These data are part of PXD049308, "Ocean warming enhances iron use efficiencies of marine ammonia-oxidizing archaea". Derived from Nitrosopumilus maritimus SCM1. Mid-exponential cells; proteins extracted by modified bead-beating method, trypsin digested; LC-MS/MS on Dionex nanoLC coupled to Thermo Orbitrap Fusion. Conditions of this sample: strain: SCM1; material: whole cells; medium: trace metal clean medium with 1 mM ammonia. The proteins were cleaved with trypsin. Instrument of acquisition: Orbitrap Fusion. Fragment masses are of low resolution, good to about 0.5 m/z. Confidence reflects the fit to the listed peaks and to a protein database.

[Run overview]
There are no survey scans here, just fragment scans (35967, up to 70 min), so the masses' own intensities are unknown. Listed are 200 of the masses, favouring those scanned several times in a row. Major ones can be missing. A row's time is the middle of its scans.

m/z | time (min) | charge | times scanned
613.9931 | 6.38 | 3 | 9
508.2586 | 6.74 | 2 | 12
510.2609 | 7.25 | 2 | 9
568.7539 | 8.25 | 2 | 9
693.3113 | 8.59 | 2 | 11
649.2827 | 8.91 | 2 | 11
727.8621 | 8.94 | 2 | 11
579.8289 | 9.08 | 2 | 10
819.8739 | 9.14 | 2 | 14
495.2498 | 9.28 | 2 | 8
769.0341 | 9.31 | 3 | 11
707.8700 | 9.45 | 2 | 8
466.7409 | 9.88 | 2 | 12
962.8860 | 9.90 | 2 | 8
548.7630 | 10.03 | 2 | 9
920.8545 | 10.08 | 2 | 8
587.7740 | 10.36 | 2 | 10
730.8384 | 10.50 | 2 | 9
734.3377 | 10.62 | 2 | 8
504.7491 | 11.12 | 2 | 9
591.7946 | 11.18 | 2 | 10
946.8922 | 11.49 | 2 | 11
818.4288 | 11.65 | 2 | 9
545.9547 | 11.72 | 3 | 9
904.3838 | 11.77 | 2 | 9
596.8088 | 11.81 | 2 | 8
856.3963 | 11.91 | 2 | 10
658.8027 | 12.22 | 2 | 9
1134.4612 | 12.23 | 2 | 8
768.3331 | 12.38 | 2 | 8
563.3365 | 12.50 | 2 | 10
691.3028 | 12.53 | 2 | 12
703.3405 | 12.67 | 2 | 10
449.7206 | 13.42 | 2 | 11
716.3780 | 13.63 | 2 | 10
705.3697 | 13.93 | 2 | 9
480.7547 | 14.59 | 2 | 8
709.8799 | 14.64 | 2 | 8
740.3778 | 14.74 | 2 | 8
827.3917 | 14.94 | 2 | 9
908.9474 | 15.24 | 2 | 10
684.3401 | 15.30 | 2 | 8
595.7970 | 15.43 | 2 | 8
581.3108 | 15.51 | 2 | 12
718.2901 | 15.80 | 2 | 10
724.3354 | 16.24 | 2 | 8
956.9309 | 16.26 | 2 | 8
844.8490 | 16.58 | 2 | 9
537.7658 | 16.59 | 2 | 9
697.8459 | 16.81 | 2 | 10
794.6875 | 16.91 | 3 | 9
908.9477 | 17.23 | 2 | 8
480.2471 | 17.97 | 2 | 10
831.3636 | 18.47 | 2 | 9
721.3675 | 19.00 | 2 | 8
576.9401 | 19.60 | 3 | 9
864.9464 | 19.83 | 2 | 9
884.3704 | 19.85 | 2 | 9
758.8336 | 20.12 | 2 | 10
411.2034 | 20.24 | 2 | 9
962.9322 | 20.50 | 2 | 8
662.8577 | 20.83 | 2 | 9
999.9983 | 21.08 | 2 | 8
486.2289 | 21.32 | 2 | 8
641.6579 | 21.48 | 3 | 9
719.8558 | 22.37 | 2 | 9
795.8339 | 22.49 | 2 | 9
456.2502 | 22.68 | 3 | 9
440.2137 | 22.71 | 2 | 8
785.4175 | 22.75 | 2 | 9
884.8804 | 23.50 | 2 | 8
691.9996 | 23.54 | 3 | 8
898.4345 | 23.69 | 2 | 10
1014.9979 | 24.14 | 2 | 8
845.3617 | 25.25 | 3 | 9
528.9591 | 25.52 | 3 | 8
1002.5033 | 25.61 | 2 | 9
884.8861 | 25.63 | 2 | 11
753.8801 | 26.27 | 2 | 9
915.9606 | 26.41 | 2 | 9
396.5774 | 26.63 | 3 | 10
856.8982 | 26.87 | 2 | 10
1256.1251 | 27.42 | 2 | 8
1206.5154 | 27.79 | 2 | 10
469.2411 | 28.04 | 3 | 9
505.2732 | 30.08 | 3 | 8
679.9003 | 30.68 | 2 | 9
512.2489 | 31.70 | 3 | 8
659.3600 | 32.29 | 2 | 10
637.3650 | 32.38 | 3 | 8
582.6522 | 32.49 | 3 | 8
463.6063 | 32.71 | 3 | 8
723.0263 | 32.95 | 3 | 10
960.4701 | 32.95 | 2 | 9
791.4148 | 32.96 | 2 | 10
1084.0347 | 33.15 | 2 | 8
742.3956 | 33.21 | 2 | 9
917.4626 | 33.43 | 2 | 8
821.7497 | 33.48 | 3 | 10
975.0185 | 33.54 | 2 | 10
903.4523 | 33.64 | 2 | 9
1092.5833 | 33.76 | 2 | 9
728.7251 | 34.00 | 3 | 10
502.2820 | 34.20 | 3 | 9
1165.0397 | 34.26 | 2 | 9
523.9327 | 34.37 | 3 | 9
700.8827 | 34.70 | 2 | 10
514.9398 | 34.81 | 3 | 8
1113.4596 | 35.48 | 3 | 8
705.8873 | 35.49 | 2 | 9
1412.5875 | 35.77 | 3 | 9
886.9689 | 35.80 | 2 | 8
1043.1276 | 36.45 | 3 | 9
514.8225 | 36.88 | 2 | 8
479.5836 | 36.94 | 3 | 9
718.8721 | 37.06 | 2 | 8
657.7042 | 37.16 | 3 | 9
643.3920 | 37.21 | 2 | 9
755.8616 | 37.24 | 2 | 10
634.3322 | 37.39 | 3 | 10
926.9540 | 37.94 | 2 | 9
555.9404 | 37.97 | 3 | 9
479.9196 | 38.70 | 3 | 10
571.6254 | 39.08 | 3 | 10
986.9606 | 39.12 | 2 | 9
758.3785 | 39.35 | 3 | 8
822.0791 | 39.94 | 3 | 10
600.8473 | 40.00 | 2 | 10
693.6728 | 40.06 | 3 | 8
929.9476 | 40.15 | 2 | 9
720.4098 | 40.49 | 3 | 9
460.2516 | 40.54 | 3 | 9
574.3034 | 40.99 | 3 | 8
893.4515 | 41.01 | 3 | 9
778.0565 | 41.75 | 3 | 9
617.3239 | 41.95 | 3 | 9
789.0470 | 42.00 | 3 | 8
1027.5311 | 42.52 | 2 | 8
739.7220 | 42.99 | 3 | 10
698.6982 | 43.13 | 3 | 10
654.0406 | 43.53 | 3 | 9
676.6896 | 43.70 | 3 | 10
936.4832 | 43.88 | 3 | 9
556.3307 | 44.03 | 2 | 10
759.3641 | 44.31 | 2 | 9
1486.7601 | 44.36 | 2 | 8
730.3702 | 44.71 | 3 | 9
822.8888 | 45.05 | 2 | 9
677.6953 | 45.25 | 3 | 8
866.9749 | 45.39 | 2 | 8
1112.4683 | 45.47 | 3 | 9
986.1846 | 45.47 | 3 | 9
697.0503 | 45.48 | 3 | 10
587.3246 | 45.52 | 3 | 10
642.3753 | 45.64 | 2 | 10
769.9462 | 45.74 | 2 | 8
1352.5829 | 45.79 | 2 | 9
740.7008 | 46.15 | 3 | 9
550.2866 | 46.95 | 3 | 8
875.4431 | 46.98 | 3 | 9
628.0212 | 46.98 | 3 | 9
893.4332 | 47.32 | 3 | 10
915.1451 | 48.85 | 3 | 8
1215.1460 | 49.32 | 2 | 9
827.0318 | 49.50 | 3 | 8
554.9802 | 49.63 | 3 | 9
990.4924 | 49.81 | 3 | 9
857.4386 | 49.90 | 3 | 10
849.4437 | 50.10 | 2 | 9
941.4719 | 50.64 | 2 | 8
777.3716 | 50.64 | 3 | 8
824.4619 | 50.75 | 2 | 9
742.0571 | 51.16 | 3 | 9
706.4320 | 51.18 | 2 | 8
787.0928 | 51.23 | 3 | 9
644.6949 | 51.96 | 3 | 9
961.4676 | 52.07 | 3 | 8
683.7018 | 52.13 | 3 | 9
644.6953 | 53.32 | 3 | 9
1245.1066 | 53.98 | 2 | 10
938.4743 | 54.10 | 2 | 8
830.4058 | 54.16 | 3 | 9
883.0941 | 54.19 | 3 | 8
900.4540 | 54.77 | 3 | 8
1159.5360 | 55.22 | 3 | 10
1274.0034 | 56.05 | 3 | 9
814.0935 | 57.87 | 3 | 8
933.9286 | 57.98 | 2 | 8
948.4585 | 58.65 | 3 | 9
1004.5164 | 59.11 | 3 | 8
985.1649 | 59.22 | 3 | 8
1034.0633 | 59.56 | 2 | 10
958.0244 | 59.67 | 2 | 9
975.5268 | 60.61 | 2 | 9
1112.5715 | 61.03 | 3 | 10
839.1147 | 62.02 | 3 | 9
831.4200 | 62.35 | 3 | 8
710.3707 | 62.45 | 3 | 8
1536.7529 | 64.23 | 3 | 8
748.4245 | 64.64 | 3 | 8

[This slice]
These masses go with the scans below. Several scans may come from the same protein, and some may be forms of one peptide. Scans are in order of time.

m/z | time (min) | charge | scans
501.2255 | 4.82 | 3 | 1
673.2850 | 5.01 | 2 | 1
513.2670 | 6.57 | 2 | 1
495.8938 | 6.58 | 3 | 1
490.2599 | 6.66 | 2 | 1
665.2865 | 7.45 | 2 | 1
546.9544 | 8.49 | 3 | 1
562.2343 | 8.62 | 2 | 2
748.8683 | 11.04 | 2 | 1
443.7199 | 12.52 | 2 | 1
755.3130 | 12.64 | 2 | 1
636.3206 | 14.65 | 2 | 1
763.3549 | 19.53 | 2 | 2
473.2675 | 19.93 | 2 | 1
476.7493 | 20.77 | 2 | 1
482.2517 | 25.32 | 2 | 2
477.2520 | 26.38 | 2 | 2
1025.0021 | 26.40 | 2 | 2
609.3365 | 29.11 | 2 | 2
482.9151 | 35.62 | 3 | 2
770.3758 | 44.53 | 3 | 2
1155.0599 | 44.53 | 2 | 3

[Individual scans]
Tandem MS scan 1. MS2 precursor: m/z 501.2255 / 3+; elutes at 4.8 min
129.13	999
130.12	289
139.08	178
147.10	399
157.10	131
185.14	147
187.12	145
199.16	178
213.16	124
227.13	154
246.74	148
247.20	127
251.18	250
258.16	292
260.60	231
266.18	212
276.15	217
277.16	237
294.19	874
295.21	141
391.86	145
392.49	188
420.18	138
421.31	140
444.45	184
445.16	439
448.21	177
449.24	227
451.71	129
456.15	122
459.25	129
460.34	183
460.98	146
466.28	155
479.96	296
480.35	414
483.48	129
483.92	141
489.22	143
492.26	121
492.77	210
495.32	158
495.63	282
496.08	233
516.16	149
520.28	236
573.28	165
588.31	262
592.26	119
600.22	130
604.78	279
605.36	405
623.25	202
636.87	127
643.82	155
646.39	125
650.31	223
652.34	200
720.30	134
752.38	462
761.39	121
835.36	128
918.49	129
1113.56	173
Labelled peaks:
y1 147.10
y2 276.15
y5 605.36
y6 720.30
y7 835.36
b2 294.19
b4 520.28
b4^2 260.60
b6^2 391.86
b8^2 492.77
b9 1113.56
y2-H2O 258.16
y5-NH3 588.31
b2-NH3 277.16
b5-NH3 650.31
a2 266.18
a1 or y1-H2O 129.13
b7^2 or y11^3 449.24
y10^2 or b10-H2O^2 604.78
precursor-H2O^3 495.32
Putative peptide: RHPEM(+15.99)DDSEIEK (firm)
From: Arginine--tRNA ligase (argS, A9A493)

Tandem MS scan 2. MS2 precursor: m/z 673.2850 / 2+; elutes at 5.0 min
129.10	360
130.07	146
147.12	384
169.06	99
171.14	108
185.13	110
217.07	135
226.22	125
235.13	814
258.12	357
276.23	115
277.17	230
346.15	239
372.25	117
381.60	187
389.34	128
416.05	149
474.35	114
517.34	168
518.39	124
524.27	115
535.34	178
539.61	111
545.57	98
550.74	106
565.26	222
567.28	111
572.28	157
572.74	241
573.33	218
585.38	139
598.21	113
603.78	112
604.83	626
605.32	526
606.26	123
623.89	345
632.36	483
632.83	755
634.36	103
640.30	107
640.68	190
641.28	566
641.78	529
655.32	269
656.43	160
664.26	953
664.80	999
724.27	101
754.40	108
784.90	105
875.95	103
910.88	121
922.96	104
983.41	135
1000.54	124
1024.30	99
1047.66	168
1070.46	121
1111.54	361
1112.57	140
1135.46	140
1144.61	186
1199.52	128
Against scan 1, this peptide measures about 156.10 Da lighter. Recurring here: scan 1's y1, y2 and y5.
Labelled peaks:
y1 147.12
y2 276.23
y3 389.34
y5 605.32
y9 1111.54
y10^2 604.83
b2 235.13
b9 1070.46
b10 1199.52
y1-H2O 129.10
y2-H2O 258.12
y3-NH3 372.25
b2-H2O 217.07
b3-H2O 346.15
a5 598.21
precursor-H2O^2 664.26
y5 M+1 606.26
y9 M+1 1112.57
Putative peptide: HPEM(+15.99)DDSEIEK (firm)
From: Arginine--tRNA ligase (argS, A9A493)

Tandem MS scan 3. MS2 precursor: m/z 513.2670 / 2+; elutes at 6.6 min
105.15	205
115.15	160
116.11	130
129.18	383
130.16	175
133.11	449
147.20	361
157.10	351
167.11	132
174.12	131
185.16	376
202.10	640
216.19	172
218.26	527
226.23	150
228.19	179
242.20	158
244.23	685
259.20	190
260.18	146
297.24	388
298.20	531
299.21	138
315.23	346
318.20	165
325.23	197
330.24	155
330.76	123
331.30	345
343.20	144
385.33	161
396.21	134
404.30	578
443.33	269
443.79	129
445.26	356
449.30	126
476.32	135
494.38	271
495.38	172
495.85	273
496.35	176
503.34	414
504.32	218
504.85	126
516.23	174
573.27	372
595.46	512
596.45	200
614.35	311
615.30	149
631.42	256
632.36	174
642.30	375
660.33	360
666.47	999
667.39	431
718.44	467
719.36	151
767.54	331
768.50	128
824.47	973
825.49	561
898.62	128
Labelled peaks:
y1 147.20
y2 218.26
y3 331.30
y4 494.38
y5 595.46
y5^2 298.20
y6 666.47
y7 767.54
y8 824.47
b2 202.10
b3 259.20
y1-H2O 129.18
y4-H2O 476.32
b2-NH3 185.16
b3-NH3 242.20
b4-NH3 343.20
a2 174.12
y5 M+1 596.45
y6 M+1 667.39
y7 M+1 768.50
y8 M+1 825.49
Putative peptide: SNGTATYIAK (firm)
From: Arginine--tRNA ligase (argS, A9A493)

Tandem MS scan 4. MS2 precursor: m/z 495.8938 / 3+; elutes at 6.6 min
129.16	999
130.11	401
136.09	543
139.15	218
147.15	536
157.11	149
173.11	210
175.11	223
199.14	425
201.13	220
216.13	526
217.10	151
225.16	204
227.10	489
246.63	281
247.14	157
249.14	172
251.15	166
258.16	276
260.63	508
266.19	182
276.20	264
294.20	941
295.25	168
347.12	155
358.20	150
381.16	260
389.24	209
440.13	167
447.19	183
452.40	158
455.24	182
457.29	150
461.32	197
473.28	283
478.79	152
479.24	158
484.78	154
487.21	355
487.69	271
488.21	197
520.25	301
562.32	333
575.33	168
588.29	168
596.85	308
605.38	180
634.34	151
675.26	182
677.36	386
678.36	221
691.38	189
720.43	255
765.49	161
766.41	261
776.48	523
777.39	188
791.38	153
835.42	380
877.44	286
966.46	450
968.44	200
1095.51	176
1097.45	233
Relative to scan 1, this peptide measures about 16.00 Da lighter. The peaks in common include scan 1's b2, b4, b4^2, y1, y2, y5, y6 and y7. Moved by the same mass, divided by the ion's charge: scan 1's b8^2 to 484.78, b9 to 1097.45.
Labelled peaks:
y1 147.15
y2 276.20
y3 389.24
y5 605.38
y6 720.43
y7 835.42
y8 966.46
y9 1095.51
y10^2 596.85
b2 294.20
b4 520.25
b4^2 260.63
b6 766.41
b8 968.44
b8^2 484.78
b9 1097.45
y2-H2O 258.16
b5-NH3 634.34
a2 266.19
a1 or y1-H2O 129.16
Putative peptide: RHPEMDDSEIEK (firm)
From: Arginine--tRNA ligase (argS, A9A493)

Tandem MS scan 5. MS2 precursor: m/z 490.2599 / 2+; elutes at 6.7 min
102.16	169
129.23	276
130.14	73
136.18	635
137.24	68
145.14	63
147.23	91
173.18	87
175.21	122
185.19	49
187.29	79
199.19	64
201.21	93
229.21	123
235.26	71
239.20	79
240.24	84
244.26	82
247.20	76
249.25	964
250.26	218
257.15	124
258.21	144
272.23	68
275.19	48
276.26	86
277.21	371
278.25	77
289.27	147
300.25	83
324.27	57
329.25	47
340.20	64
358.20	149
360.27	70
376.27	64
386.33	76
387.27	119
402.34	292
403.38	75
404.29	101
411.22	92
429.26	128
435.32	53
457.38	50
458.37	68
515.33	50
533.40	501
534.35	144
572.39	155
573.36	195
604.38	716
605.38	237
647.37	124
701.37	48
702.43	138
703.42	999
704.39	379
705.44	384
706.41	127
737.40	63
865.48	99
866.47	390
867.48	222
Labelled peaks:
y1 147.23
y2 276.26
y3 404.29
y4 533.40
y5 604.38
y6 703.42
y7 866.47
b2 277.21
b3 376.27
y1-H2O 129.23
y3-H2O 386.33
y3-NH3 387.27
y4-H2O 515.33
b3-H2O 358.20
b4-H2O 429.26
a2 249.25
y2-H2O or y4-H2O^2 258.21
Imm-Y 136.18
y4 M+1 534.35
y5 M+1 605.38
y7 M+1 867.48
Putative peptide: IYVAEQEK (firm)
From: RiboL-PSP-HEPN domain-containing protein (Nmar_0887, A9A272)

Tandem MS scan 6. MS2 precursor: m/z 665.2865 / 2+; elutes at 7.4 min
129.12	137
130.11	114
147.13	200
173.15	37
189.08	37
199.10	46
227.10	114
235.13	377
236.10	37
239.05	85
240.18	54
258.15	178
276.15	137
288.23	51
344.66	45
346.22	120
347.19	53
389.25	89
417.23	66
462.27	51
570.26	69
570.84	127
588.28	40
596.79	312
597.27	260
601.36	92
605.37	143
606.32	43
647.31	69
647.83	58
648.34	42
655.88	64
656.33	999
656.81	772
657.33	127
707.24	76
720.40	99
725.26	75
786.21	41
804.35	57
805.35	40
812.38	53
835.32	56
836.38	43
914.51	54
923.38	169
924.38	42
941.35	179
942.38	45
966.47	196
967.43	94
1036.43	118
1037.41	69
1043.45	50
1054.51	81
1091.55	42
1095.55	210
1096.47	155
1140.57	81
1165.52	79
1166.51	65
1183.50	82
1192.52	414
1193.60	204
Relative to scan 2, the neutral mass is about 16.00 Da lighter. Recurring here: that scan's b2, y1, y2, y3 and y5. Moved by the same mass, divided by the ion's charge: scan 2's b9 to 1054.51, b10 to 1183.50, y9 to 1095.55, y10^2 to 596.79.
Labelled peaks:
y1 147.13
y2 276.15
y3 389.25
y5 605.37
y6 720.40
y7 835.32
y8 966.47
y9 1095.55
y10 1192.52
y10^2 596.79
b2 235.13
b6 725.26
b7 812.38
b8 941.35
b9 1054.51
b10 1183.50
y1-H2O 129.12
y2-H2O 258.15
y5-NH3 588.28
b3-H2O 346.22
b6-H2O 707.24
b8-H2O 923.38
b9-H2O 1036.43
b10-H2O 1165.52
precursor-H2O^2 656.33
y5 M+1 606.32
b8-H2O M+1 924.38
b8 M+1 942.38
y8 M+1 967.43
y9 M+1 1096.47
b10-H2O M+1 1166.51
y10 M+1 1193.60
Putative peptide: HPEMDDSEIEK (firm)
From: Arginine--tRNA ligase (argS, A9A493)

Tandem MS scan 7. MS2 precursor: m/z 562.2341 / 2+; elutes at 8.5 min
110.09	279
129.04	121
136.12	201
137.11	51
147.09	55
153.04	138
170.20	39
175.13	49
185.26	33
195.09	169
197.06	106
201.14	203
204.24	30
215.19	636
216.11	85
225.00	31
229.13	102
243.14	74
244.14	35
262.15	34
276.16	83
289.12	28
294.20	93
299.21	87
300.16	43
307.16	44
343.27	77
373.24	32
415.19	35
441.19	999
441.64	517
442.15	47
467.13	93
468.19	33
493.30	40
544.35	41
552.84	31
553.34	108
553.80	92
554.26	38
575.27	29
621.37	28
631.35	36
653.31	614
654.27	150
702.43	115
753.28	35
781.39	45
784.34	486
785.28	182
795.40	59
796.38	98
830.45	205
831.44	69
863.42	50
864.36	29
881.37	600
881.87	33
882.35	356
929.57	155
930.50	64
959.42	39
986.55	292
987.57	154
Labelled peaks:
y1 147.09
y2 307.16
y3 467.13
y5 653.31
y6 784.34
y7 881.37
y7^2 441.19
b2 243.14
y1-H2O 129.04
y2-H2O 289.12
y7-H2O 863.42
b8-H2O 959.42
a2 215.19
precursor-H2O^2 553.34
y3 M+1 468.19
y5 M+1 654.27
y6 M+1 785.28
Putative peptide: EIPMGEC(+57.02)C(+57.02)K (firm)
From: Iron (Metal) dependent repressor, DtxR family (Nmar_0113, A9A152)

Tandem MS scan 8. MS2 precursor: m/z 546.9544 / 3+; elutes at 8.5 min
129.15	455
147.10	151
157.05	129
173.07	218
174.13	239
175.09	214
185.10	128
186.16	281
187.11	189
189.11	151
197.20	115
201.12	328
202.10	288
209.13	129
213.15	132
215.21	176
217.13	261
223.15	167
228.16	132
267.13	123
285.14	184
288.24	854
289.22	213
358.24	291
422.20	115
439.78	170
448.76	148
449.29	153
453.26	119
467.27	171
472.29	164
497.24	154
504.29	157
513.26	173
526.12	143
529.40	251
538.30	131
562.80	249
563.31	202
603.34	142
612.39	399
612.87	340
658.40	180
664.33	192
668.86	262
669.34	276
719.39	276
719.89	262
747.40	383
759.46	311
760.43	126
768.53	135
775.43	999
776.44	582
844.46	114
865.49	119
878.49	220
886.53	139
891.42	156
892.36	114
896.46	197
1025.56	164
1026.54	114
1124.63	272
Labelled peaks:
y1 147.10
y3 358.24
y4 472.29
y6 658.40
y7 759.46
y8 896.46
y8^2 448.76
y9 1025.56
y9^2 513.26
y10 1124.63
y10^2 562.80
y11^2 612.39
y12^2 669.34
y13^2 719.39
y1-H2O 129.15
b2-NH3 185.10
b3-H2O 285.14
b5-H2O 497.24
a2 174.13
y7 M+1 760.43
y9 M+1 1026.54
Putative peptide: NSTIVVEHTSVNPNK (firm)
From: Arginine--tRNA ligase (argS, A9A493)

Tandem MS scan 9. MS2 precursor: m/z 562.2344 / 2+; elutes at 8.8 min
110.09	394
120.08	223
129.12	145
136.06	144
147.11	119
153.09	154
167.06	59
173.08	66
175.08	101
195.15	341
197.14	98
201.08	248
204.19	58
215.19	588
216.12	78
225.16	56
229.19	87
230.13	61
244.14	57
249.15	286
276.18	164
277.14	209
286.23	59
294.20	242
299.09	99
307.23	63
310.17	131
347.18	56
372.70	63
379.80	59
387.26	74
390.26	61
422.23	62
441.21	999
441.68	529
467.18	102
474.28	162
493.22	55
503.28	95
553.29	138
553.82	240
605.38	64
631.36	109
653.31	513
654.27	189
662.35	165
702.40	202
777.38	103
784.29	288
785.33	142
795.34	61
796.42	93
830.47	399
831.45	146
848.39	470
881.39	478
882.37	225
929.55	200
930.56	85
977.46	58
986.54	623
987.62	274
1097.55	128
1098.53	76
Same precursor as scan 7 and at about the same time. The peaks in common include scan 7's y1, y2, y3, y5, y6, y7 and y7^2.
Labelled peaks:
y1 147.11
y2 307.23
y3 467.18
y5 653.31
y6 784.29
y7 881.39
y7^2 441.21
y1-H2O 129.12
b2-H2O 225.16
a2 215.19
precursor-H2O^2 553.29
y5 M+1 654.27
y6 M+1 785.33
y7 M+1 882.37
Putative peptide: EIPMGEC(+57.02)C(+57.02)K (firm)
From: Iron (Metal) dependent repressor, DtxR family (Nmar_0113, A9A152)

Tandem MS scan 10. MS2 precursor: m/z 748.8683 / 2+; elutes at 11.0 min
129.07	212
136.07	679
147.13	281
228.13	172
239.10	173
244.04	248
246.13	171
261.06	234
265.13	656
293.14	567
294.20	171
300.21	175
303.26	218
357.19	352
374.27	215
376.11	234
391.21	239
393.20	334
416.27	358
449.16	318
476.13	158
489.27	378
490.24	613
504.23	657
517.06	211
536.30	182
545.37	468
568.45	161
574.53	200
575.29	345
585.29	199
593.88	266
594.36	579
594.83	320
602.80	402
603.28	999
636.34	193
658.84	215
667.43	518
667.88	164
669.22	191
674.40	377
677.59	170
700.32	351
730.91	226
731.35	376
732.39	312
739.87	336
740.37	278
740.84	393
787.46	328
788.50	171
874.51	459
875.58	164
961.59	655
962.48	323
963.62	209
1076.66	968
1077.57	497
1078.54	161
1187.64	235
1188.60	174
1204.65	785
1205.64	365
Labelled peaks:
y1 147.13
y2 303.26
y3 416.27
y4 545.37
y5 674.40
y6 787.46
y7 874.51
y8 961.59
y9 1076.66
y10 1204.65
y10^2 602.80
y11^2 667.43
b2 293.14
b4 536.30
y1-H2O 129.07
y10-NH3 1187.64
y10-H2O^2 593.88
a2 265.13
a3 393.20
precursor-H2O^2 739.87
y6 M+1 788.50
y7 M+1 875.58
y8 M+1 962.48
y9 M+1 1077.57
y10-NH3 M+1 1188.60
y10 M+1 1205.64
Putative peptide: YEQDSSLEEIRK (firm)
From: Arginine--tRNA ligase (argS, A9A493)

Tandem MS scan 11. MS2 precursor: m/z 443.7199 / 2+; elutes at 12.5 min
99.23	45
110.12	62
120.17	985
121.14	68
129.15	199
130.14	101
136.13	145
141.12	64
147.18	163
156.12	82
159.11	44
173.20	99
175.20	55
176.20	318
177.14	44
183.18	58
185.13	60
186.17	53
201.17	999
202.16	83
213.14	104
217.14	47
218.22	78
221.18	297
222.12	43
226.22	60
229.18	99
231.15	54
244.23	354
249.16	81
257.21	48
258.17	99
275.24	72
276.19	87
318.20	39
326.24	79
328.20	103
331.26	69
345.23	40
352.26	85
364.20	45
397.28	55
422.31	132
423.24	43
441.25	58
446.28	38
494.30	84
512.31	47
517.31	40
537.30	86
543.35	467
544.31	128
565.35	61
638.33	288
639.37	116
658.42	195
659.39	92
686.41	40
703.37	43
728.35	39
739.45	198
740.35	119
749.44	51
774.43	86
Labelled peaks:
y1 147.18
y2 275.24
y3 422.31
y4 537.30
y5 638.33
y6 739.45
b2 249.16
y1-H2O 129.15
y2-H2O 257.21
y2-NH3 258.17
b2-H2O 231.15
a2 221.18
y3 M+1 423.24
y5 M+1 639.37
Putative peptide: FTTDFQK (firm)
From: RiboL-PSP-HEPN domain-containing protein (Nmar_0887, A9A272)

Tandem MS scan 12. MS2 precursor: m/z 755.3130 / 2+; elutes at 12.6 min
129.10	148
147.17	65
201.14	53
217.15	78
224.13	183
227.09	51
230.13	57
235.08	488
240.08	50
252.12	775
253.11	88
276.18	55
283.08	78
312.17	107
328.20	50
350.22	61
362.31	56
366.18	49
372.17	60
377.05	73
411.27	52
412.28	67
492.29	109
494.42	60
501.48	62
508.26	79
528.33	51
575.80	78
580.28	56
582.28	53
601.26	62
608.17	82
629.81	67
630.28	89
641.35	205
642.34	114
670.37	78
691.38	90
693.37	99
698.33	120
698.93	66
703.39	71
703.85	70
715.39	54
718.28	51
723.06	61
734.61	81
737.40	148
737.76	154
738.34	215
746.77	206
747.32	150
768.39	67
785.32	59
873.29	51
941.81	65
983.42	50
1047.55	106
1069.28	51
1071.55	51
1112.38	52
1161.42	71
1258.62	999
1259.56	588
Labelled peaks:
y1 147.17
y2 276.18
y3 377.05
y4 492.29
y6 768.39
y9 1161.42
y10 1258.62
y10^2 629.81
y11^2 698.33
b2 252.12
y1-H2O 129.10
b2-NH3 235.08
a2 224.13
y10 M+1 1259.56
Putative peptide: NHPDDYFEDTEK (firm)
From: DEAD/DEAH box helicase domain protein (Nmar_1320, A9A2H7)

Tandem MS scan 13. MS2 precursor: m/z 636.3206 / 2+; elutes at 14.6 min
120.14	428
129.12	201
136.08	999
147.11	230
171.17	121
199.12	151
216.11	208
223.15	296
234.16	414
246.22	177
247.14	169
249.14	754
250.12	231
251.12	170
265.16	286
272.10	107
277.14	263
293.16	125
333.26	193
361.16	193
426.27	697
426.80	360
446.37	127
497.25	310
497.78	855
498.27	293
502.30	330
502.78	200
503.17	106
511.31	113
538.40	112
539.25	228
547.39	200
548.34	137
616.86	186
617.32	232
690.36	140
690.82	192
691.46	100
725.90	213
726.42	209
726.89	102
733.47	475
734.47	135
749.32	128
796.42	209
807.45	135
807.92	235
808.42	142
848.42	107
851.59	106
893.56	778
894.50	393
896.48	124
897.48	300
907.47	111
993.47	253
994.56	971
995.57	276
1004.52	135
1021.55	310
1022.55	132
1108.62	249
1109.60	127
Labelled peaks:
y1 147.11
y2 234.16
y3 333.26
y4 446.37
y5 547.39
y7 733.47
y8 893.56
y9 1021.55
y10 1108.62
b2 251.12
b4 539.25
y1-H2O 129.12
y2-H2O 216.11
y6-NH3 617.32
y9-NH3 1004.52
b3-H2O 361.16
b7-H2O 808.42
a2 223.15
y9^2 or a4 511.31
y7 M+1 734.47
y8 M+1 894.50
y9 M+1 1022.55
y10 M+1 1109.60
Putative peptide: YSQC(+57.02)VSTLVSK (firm)
From: Arginine--tRNA ligase (argS, A9A493)

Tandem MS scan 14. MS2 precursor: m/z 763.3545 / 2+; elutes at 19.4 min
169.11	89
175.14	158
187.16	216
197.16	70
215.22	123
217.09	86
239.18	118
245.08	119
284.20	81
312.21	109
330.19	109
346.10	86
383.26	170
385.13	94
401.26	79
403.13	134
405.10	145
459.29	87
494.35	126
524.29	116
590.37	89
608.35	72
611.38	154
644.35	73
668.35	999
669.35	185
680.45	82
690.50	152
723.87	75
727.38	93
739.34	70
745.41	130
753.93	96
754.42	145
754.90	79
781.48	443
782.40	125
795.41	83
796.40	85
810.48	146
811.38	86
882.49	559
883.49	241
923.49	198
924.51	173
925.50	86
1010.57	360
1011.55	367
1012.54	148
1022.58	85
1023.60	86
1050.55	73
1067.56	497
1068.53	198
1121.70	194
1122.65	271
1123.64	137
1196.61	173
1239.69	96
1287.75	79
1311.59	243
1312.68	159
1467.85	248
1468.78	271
Labelled peaks:
y1 175.14
y4 524.29
y5 611.38
y6 668.35
y7 781.48
y8 882.49
y9 1010.57
y10 1067.56
y11 1196.61
y12 1311.59
b2 215.22
b3 330.19
b4 459.29
b6 644.35
b7 745.41
y10-NH3 1050.55
b2-H2O 197.16
b3-H2O 312.21
b7-H2O 727.38
a2 187.16
precursor-H2O^2 754.42
y6 M+1 669.35
y7 M+1 782.40
y8 M+1 883.49
y10 M+1 1068.53
y12 M+1 1312.68
Putative peptide: LTDEGQTIGSSMMR (firm)
From: Iron (Metal) dependent repressor, DtxR family (Nmar_0113, A9A152)

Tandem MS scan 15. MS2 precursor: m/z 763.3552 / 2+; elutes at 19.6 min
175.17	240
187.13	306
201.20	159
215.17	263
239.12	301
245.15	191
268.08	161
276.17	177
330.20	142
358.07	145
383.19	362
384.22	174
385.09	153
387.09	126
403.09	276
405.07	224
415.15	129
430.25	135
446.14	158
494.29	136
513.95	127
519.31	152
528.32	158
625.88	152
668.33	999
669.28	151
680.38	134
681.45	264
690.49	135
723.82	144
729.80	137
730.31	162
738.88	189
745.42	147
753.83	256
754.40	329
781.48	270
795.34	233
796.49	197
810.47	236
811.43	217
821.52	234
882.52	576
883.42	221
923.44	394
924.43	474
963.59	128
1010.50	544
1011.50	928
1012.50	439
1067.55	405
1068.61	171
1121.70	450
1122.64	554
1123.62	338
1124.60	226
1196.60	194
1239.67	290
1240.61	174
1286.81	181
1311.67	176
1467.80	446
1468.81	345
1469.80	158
Same precursor as scan 14 and at about the same time. Shared peaks include that scan's y1, y6, y7, y8, y9, y10, y11 and y12.
Labelled peaks:
y1 175.17
y6 668.33
y7 781.48
y8 882.52
y9 1010.50
y10 1067.55
y11 1196.60
y12 1311.67
b2 215.17
b3 330.20
b7 745.42
a2 187.13
precursor-H2O^2 754.40
y6 M+1 669.28
y8 M+1 883.42
y10 M+1 1068.61
Putative peptide: LTDEGQTIGSSMMR (firm)
From: Iron (Metal) dependent repressor, DtxR family (Nmar_0113, A9A152)

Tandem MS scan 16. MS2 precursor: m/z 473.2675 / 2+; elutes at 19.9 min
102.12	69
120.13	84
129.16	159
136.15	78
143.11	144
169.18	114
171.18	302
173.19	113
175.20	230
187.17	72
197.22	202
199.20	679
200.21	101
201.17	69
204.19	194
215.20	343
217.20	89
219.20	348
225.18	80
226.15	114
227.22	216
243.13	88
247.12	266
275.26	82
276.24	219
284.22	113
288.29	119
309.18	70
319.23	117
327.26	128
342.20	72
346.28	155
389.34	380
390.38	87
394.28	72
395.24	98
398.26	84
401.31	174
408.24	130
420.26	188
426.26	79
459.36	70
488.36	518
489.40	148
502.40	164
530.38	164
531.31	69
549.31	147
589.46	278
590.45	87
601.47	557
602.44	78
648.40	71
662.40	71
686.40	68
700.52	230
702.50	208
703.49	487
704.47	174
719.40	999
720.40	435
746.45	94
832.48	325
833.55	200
Labelled peaks:
y2 204.19
y3 319.23
y4 420.26
y5 549.31
y5^2 275.26
y6 662.40
y7 719.40
y8 832.48
b2 227.22
b3 284.22
y1-H2O 129.16
y2-NH3 187.17
a2 199.20
y7 M+1 720.40
y8 M+1 833.55
Putative peptide: ILGLETDGK (firm)
From: Arginine--tRNA ligase (argS, A9A493)

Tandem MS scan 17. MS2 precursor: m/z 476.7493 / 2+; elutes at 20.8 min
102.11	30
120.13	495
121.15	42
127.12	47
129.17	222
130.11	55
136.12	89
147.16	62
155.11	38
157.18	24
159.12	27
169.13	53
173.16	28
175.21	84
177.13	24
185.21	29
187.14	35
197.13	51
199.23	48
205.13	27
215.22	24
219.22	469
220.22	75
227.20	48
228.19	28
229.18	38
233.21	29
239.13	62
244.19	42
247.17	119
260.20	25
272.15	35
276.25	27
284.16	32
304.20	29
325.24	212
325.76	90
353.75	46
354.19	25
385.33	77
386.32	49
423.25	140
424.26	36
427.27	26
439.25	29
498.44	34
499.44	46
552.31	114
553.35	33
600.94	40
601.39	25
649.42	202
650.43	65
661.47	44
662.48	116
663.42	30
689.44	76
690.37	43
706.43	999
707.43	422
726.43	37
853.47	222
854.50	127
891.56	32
Labelled peaks:
y1 175.21
y3 423.25
y4 552.31
y5 649.42
y5^2 325.24
y6 706.43
y6^2 353.75
y7 853.47
y7^2 427.27
b2 247.17
b3 304.20
y1-H2O 157.18
y6-NH3 689.44
b2-H2O 229.18
a2 219.22
Imm-F 120.13
y3 M+1 424.26
y4 M+1 553.35
y5 M+1 650.43
y6-NH3 M+1 690.37
y6 M+1 707.43
y7 M+1 854.50
Putative peptide: VFGPEFTR (firm)
From: RiboL-PSP-HEPN domain-containing protein (Nmar_0887, A9A272)

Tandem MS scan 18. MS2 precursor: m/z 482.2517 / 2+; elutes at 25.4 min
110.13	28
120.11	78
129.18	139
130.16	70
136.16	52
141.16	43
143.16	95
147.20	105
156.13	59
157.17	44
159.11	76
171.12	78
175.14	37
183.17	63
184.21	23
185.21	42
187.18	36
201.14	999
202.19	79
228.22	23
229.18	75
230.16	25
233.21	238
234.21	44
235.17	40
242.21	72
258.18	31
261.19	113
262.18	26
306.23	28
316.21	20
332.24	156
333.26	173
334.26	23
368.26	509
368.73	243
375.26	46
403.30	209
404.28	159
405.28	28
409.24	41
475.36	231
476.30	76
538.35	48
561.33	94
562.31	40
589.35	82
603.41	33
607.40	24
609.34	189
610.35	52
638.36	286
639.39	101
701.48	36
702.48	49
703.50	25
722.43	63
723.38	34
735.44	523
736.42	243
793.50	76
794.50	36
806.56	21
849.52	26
Labelled peaks:
y1 147.20
y2 333.26
y3 404.28
y4 475.36
y5 638.36
y6 735.44
y6^2 368.26
b2 229.18
y1-H2O 129.18
y2-NH3 316.21
a2 201.14
a6 603.41
Imm-Y 136.16
Imm-W 159.11
y3 M+1 405.28
y4 M+1 476.30
y5 M+1 639.39
y6 M+1 736.42
Putative peptide: DIPYAAWK (firm)
From: Arginine--tRNA ligase (argS, A9A493)

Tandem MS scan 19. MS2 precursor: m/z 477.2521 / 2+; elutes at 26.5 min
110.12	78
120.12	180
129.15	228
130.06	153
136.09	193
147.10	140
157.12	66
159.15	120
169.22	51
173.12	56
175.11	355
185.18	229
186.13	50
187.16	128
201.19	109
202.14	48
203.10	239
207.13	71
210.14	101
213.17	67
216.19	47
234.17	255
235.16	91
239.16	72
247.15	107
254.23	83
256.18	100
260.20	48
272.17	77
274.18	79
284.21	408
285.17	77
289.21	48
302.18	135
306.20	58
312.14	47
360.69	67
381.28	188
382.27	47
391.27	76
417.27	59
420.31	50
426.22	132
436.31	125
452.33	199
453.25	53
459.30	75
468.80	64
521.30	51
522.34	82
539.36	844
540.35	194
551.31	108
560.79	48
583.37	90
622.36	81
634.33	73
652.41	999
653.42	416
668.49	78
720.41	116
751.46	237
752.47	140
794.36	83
Labelled peaks:
y1 147.10
y2 234.17
y3 381.28
y4 452.33
y5 539.36
y6 652.41
y7 751.46
b2 203.10
b3 302.18
b7 720.41
y1-H2O 129.15
y2-H2O 216.19
y5-H2O 521.30
y5-NH3 522.34
y6-H2O 634.33
b2-H2O 185.18
b3-H2O 284.21
a2 175.11
a3 274.18
Imm-F 120.12
y3 M+1 382.27
y4 M+1 453.25
y5 M+1 540.35
y6 M+1 653.42
y7 M+1 752.47
Putative peptide: DSVLSAFSK (firm)
From: RiboL-PSP-HEPN domain-containing protein (Nmar_0887, A9A272)

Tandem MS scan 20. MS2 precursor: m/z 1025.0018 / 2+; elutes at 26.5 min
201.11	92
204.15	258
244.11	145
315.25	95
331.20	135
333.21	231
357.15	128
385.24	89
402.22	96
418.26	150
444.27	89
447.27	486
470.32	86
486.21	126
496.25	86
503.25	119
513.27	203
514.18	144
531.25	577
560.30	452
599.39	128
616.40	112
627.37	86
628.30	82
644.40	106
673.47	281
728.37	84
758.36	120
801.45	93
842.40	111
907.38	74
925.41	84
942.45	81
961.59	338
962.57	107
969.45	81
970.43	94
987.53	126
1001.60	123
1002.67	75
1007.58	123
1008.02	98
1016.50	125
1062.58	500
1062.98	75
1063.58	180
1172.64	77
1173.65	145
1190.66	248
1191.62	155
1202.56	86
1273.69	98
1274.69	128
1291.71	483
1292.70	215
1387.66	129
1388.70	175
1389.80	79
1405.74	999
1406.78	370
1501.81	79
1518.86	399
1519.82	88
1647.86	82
Labelled peaks:
y2 204.15
y3 333.21
y4 447.27
y5 560.30
y6 673.47
y7 801.45
y8 961.59
y9 1062.58
y10 1190.66
y11 1291.71
y12 1405.74
y13 1518.86
y14 1647.86
b2 201.11
b4 402.22
b5 531.25
b6 644.40
b7 758.36
b9 987.53
y3-H2O 315.25
y10-H2O 1172.64
y10-NH3 1173.65
y11-H2O 1273.69
y11-NH3 1274.69
y12-NH3 1388.70
y13-NH3 1501.81
b4-NH3 385.24
b5-H2O 513.27
b6-NH3 627.37
b8-NH3 842.40
b9-H2O 969.45
b9-NH3 970.43
a5 503.25
a6 616.40
y8 M+1 962.57
y10 M+1 1191.62
y11 M+1 1292.70
y12-NH3 M+1 1389.80
y12 M+1 1406.78
y13 M+1 1519.82
Putative peptide: LSSNEINTQTC(+57.02)QLLNEGK (firm)
From: Periplasmic binding protein (Nmar_0976, A9A3E0)

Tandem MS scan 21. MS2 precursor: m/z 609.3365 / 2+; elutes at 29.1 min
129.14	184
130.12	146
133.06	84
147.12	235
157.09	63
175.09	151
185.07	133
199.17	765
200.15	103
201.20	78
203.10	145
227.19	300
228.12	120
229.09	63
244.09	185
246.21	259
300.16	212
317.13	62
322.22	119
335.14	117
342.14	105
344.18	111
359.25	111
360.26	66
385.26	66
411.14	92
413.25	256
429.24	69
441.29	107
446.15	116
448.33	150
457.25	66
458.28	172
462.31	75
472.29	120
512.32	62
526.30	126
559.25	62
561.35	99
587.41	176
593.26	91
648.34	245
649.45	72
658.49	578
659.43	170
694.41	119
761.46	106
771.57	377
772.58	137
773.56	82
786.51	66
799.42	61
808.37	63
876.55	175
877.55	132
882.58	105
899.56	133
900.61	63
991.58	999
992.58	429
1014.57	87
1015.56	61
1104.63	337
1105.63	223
Labelled peaks:
y1 147.12
y2 246.21
y4 448.33
y5 561.35
y6 648.34
y7 761.46
y8 876.55
y9 991.58
y10 1104.63
b2 227.19
b3 342.14
b4 457.25
y1-H2O 129.14
y3-NH3 344.18
a2 199.17
a4 429.24
y6 M+1 649.45
y9 M+1 992.58
y10 M+1 1105.63
Putative peptide: ILDDLSISDVK (firm)
From: Arginine--tRNA ligase (argS, A9A493)

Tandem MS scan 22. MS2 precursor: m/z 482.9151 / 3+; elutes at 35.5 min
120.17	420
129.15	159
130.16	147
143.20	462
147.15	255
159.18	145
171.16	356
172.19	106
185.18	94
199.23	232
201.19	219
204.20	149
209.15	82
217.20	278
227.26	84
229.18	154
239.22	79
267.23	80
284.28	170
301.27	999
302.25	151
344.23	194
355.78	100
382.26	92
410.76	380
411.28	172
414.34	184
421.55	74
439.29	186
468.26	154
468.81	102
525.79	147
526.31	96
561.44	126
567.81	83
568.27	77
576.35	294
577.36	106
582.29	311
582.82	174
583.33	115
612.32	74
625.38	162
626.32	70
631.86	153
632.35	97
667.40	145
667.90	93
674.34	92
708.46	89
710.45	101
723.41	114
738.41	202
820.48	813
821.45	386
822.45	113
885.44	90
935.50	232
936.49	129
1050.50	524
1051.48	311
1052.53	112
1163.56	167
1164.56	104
Labelled peaks:
y1 147.15
y3 439.29
y4 576.35
y5 723.41
y6 820.48
y6^2 410.76
y7 935.50
y7^2 468.26
y8 1050.50
y8^2 525.79
y9 1163.56
y9^2 582.29
y11^2 667.40
b2 171.16
b3 284.28
y1-H2O 129.15
b3-NH3 267.23
a2 143.20
Imm-F 120.17
y4 M+1 577.36
y6 M+1 821.45
y7 M+1 936.49
y8 M+1 1051.48
y9 M+1 1164.56
Putative peptide: LGLLDDPFHYEK (firm)
From: Arginine--tRNA ligase (argS, A9A493)

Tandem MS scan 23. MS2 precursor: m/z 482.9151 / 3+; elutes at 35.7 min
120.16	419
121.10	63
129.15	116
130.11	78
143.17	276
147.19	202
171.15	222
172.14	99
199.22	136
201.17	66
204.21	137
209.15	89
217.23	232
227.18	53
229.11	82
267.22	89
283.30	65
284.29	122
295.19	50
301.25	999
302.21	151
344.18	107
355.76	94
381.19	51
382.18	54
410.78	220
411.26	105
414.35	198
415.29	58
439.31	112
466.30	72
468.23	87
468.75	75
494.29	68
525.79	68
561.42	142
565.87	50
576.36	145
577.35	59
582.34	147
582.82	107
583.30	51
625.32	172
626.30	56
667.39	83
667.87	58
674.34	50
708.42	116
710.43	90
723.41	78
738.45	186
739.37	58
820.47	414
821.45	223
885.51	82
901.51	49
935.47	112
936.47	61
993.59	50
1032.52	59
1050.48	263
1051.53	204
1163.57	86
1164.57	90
Same precursor as scan 22 and at about the same time. The peaks in common include that scan's y6^2, y7, y7^2, y8, y8^2, y9, y9^2 and y11^2.
Labelled peaks:
y1 147.19
y3 439.31
y4 576.36
y5 723.41
y6 820.47
y6^2 410.78
y7 935.47
y7^2 468.23
y8 1050.48
y8^2 525.79
y9 1163.57
y9^2 582.34
y11^2 667.39
b2 171.15
b3 284.29
b4^2 199.22
y1-H2O 129.15
y8-H2O 1032.52
b5-H2O 494.29
a2 143.17
Imm-F 120.16
y6 M+1 821.45
y7 M+1 936.47
y8 M+1 1051.53
Putative peptide: LGLLDDPFHYEK (firm)
From: Arginine--tRNA ligase (argS, A9A493)

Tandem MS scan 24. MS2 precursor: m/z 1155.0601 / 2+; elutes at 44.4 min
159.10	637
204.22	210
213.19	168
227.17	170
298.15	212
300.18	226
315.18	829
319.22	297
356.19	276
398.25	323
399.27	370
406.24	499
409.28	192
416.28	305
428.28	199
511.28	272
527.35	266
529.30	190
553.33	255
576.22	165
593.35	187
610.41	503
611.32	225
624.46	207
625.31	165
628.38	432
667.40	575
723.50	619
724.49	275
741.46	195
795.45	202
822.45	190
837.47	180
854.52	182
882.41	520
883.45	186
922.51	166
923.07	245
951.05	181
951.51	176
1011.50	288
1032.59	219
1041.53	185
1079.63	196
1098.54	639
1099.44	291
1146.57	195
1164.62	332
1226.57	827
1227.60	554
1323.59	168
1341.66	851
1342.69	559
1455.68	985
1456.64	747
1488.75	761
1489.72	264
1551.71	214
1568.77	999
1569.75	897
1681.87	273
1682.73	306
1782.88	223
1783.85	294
Labelled peaks:
y3 319.22
y4 406.24
y5 553.33
y6 667.40
y7 795.45
y8 882.41
y9 1011.50
y10 1098.54
y12 1226.57
y13 1341.66
y14 1455.68
y15 1568.77
y16 1681.87
y17 1782.88
b2 213.19
b3 399.27
b4 527.35
b5 628.38
b6 741.46
b7 854.52
y13-H2O 1323.59
y15-NH3 1551.71
b5-H2O 610.41
b6-H2O 723.50
b7-NH3 837.47
b8-NH3 951.51
Imm-W 159.10
y8 M+1 883.45
y10 M+1 1099.44
y12 M+1 1227.60
y13 M+1 1342.69
y14 M+1 1456.64
y15 M+1 1569.75
y16 M+1 1682.73
y17 M+1 1783.85
Putative peptide: VLWQTILNDGASESQNFSGDK (firm)
From: Arginine--tRNA ligase (argS, A9A493)

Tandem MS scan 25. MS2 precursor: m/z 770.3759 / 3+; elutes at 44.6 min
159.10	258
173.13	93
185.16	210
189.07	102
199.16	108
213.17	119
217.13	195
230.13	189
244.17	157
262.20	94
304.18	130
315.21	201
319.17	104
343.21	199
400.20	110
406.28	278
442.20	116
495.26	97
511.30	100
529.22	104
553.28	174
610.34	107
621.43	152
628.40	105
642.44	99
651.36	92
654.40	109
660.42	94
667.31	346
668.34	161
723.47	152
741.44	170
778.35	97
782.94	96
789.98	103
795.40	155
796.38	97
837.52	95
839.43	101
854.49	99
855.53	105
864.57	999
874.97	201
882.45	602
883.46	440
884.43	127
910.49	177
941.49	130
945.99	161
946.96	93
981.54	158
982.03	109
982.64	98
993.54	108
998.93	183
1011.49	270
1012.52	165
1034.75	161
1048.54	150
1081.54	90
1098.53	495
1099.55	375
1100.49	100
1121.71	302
Same neutral mass as scan 24, at another charge and at about the same time. Recurring here: that scan's y3, y4, y5, y6, y7, y8, y9 and y10.
Labelled peaks:
y2 262.20
y3 319.17
y4 406.28
y5 553.28
y6 667.31
y7 795.40
y8 882.45
y9 1011.49
y10 1098.53
b2 213.17
b5 628.40
b6 741.44
b7 854.49
y2-H2O 244.17
y7-NH3 778.35
b5-H2O 610.34
b6-H2O 723.47
b7-NH3 837.52
a2 185.16
Imm-W 159.10
y6 M+1 668.34
y7 M+1 796.38
y8 M+1 883.46
y9 M+1 1012.52
y10 M+1 1099.55
Putative peptide: VLWQTILNDGASESQNFSGDK (firm)
From: Arginine--tRNA ligase (argS, A9A493)

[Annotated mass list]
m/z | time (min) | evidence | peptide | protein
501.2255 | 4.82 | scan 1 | RHPEM(+15.99)DDSEIEK | argS
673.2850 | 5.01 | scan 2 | HPEM(+15.99)DDSEIEK | argS
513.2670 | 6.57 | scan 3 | SNGTATYIAK | argS
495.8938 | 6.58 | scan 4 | RHPEMDDSEIEK | argS
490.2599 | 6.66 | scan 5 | IYVAEQEK | RiboL-PSP-HEPN domain-containing protein (A9A272)
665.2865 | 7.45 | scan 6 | HPEMDDSEIEK | argS
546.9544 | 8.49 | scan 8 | NSTIVVEHTSVNPNK | argS
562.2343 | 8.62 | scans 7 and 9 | EIPMGEC(+57.02)C(+57.02)K | Iron (Metal) dependent repressor, DtxR family (A9A152)
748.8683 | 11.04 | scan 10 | YEQDSSLEEIRK | argS
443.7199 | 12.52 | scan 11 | FTTDFQK | RiboL-PSP-HEPN domain-containing protein (A9A272)
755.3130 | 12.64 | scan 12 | NHPDDYFEDTEK | DEAD/DEAH box helicase domain protein (A9A2H7)
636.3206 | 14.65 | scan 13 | YSQC(+57.02)VSTLVSK | argS
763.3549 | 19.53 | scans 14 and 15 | LTDEGQTIGSSMMR | Iron (Metal) dependent repressor, DtxR family (A9A152)
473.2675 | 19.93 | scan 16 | ILGLETDGK | argS
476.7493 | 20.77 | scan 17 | VFGPEFTR | RiboL-PSP-HEPN domain-containing protein (A9A272)
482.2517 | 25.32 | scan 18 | DIPYAAWK | argS
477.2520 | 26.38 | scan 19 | DSVLSAFSK | RiboL-PSP-HEPN domain-containing protein (A9A272)
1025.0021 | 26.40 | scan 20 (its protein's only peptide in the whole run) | LSSNEINTQTC(+57.02)QLLNEGK | Periplasmic binding protein (A9A3E0) (rests on one peptide)
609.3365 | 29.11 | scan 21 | ILDDLSISDVK | argS
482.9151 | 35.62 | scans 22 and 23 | LGLLDDPFHYEK | argS
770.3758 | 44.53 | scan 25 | VLWQTILNDGASESQNFSGDK | argS
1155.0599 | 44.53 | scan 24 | VLWQTILNDGASESQNFSGDK | argS

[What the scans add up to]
- Scans 1, 2, 3, 4, 6, 8, 10, 13, 16, 18, 21, 22, 23, 24 and 25: 11 peptides of Arginine--tRNA ligase (argS, A9A493). These scans cover residues 17-27, 67-77, 116-130, 208-219, 314-343, 353-373, 420-428 and 460-471 of its 628 residues.
- Scans 5, 11, 17 and 19: 4 peptides of RiboL-PSP-HEPN domain-containing protein (Nmar_0887, A9A272). These scans cover residues 53-61, 107-114, 154-160 and 168-175 of its 184 residues.
- Scans 7, 9, 14 and 15: 2 peptides of Iron (Metal) dependent repressor, DtxR family (Nmar_0113, A9A152). These scans cover residues 74-87 and 139-147 of its 150 residues.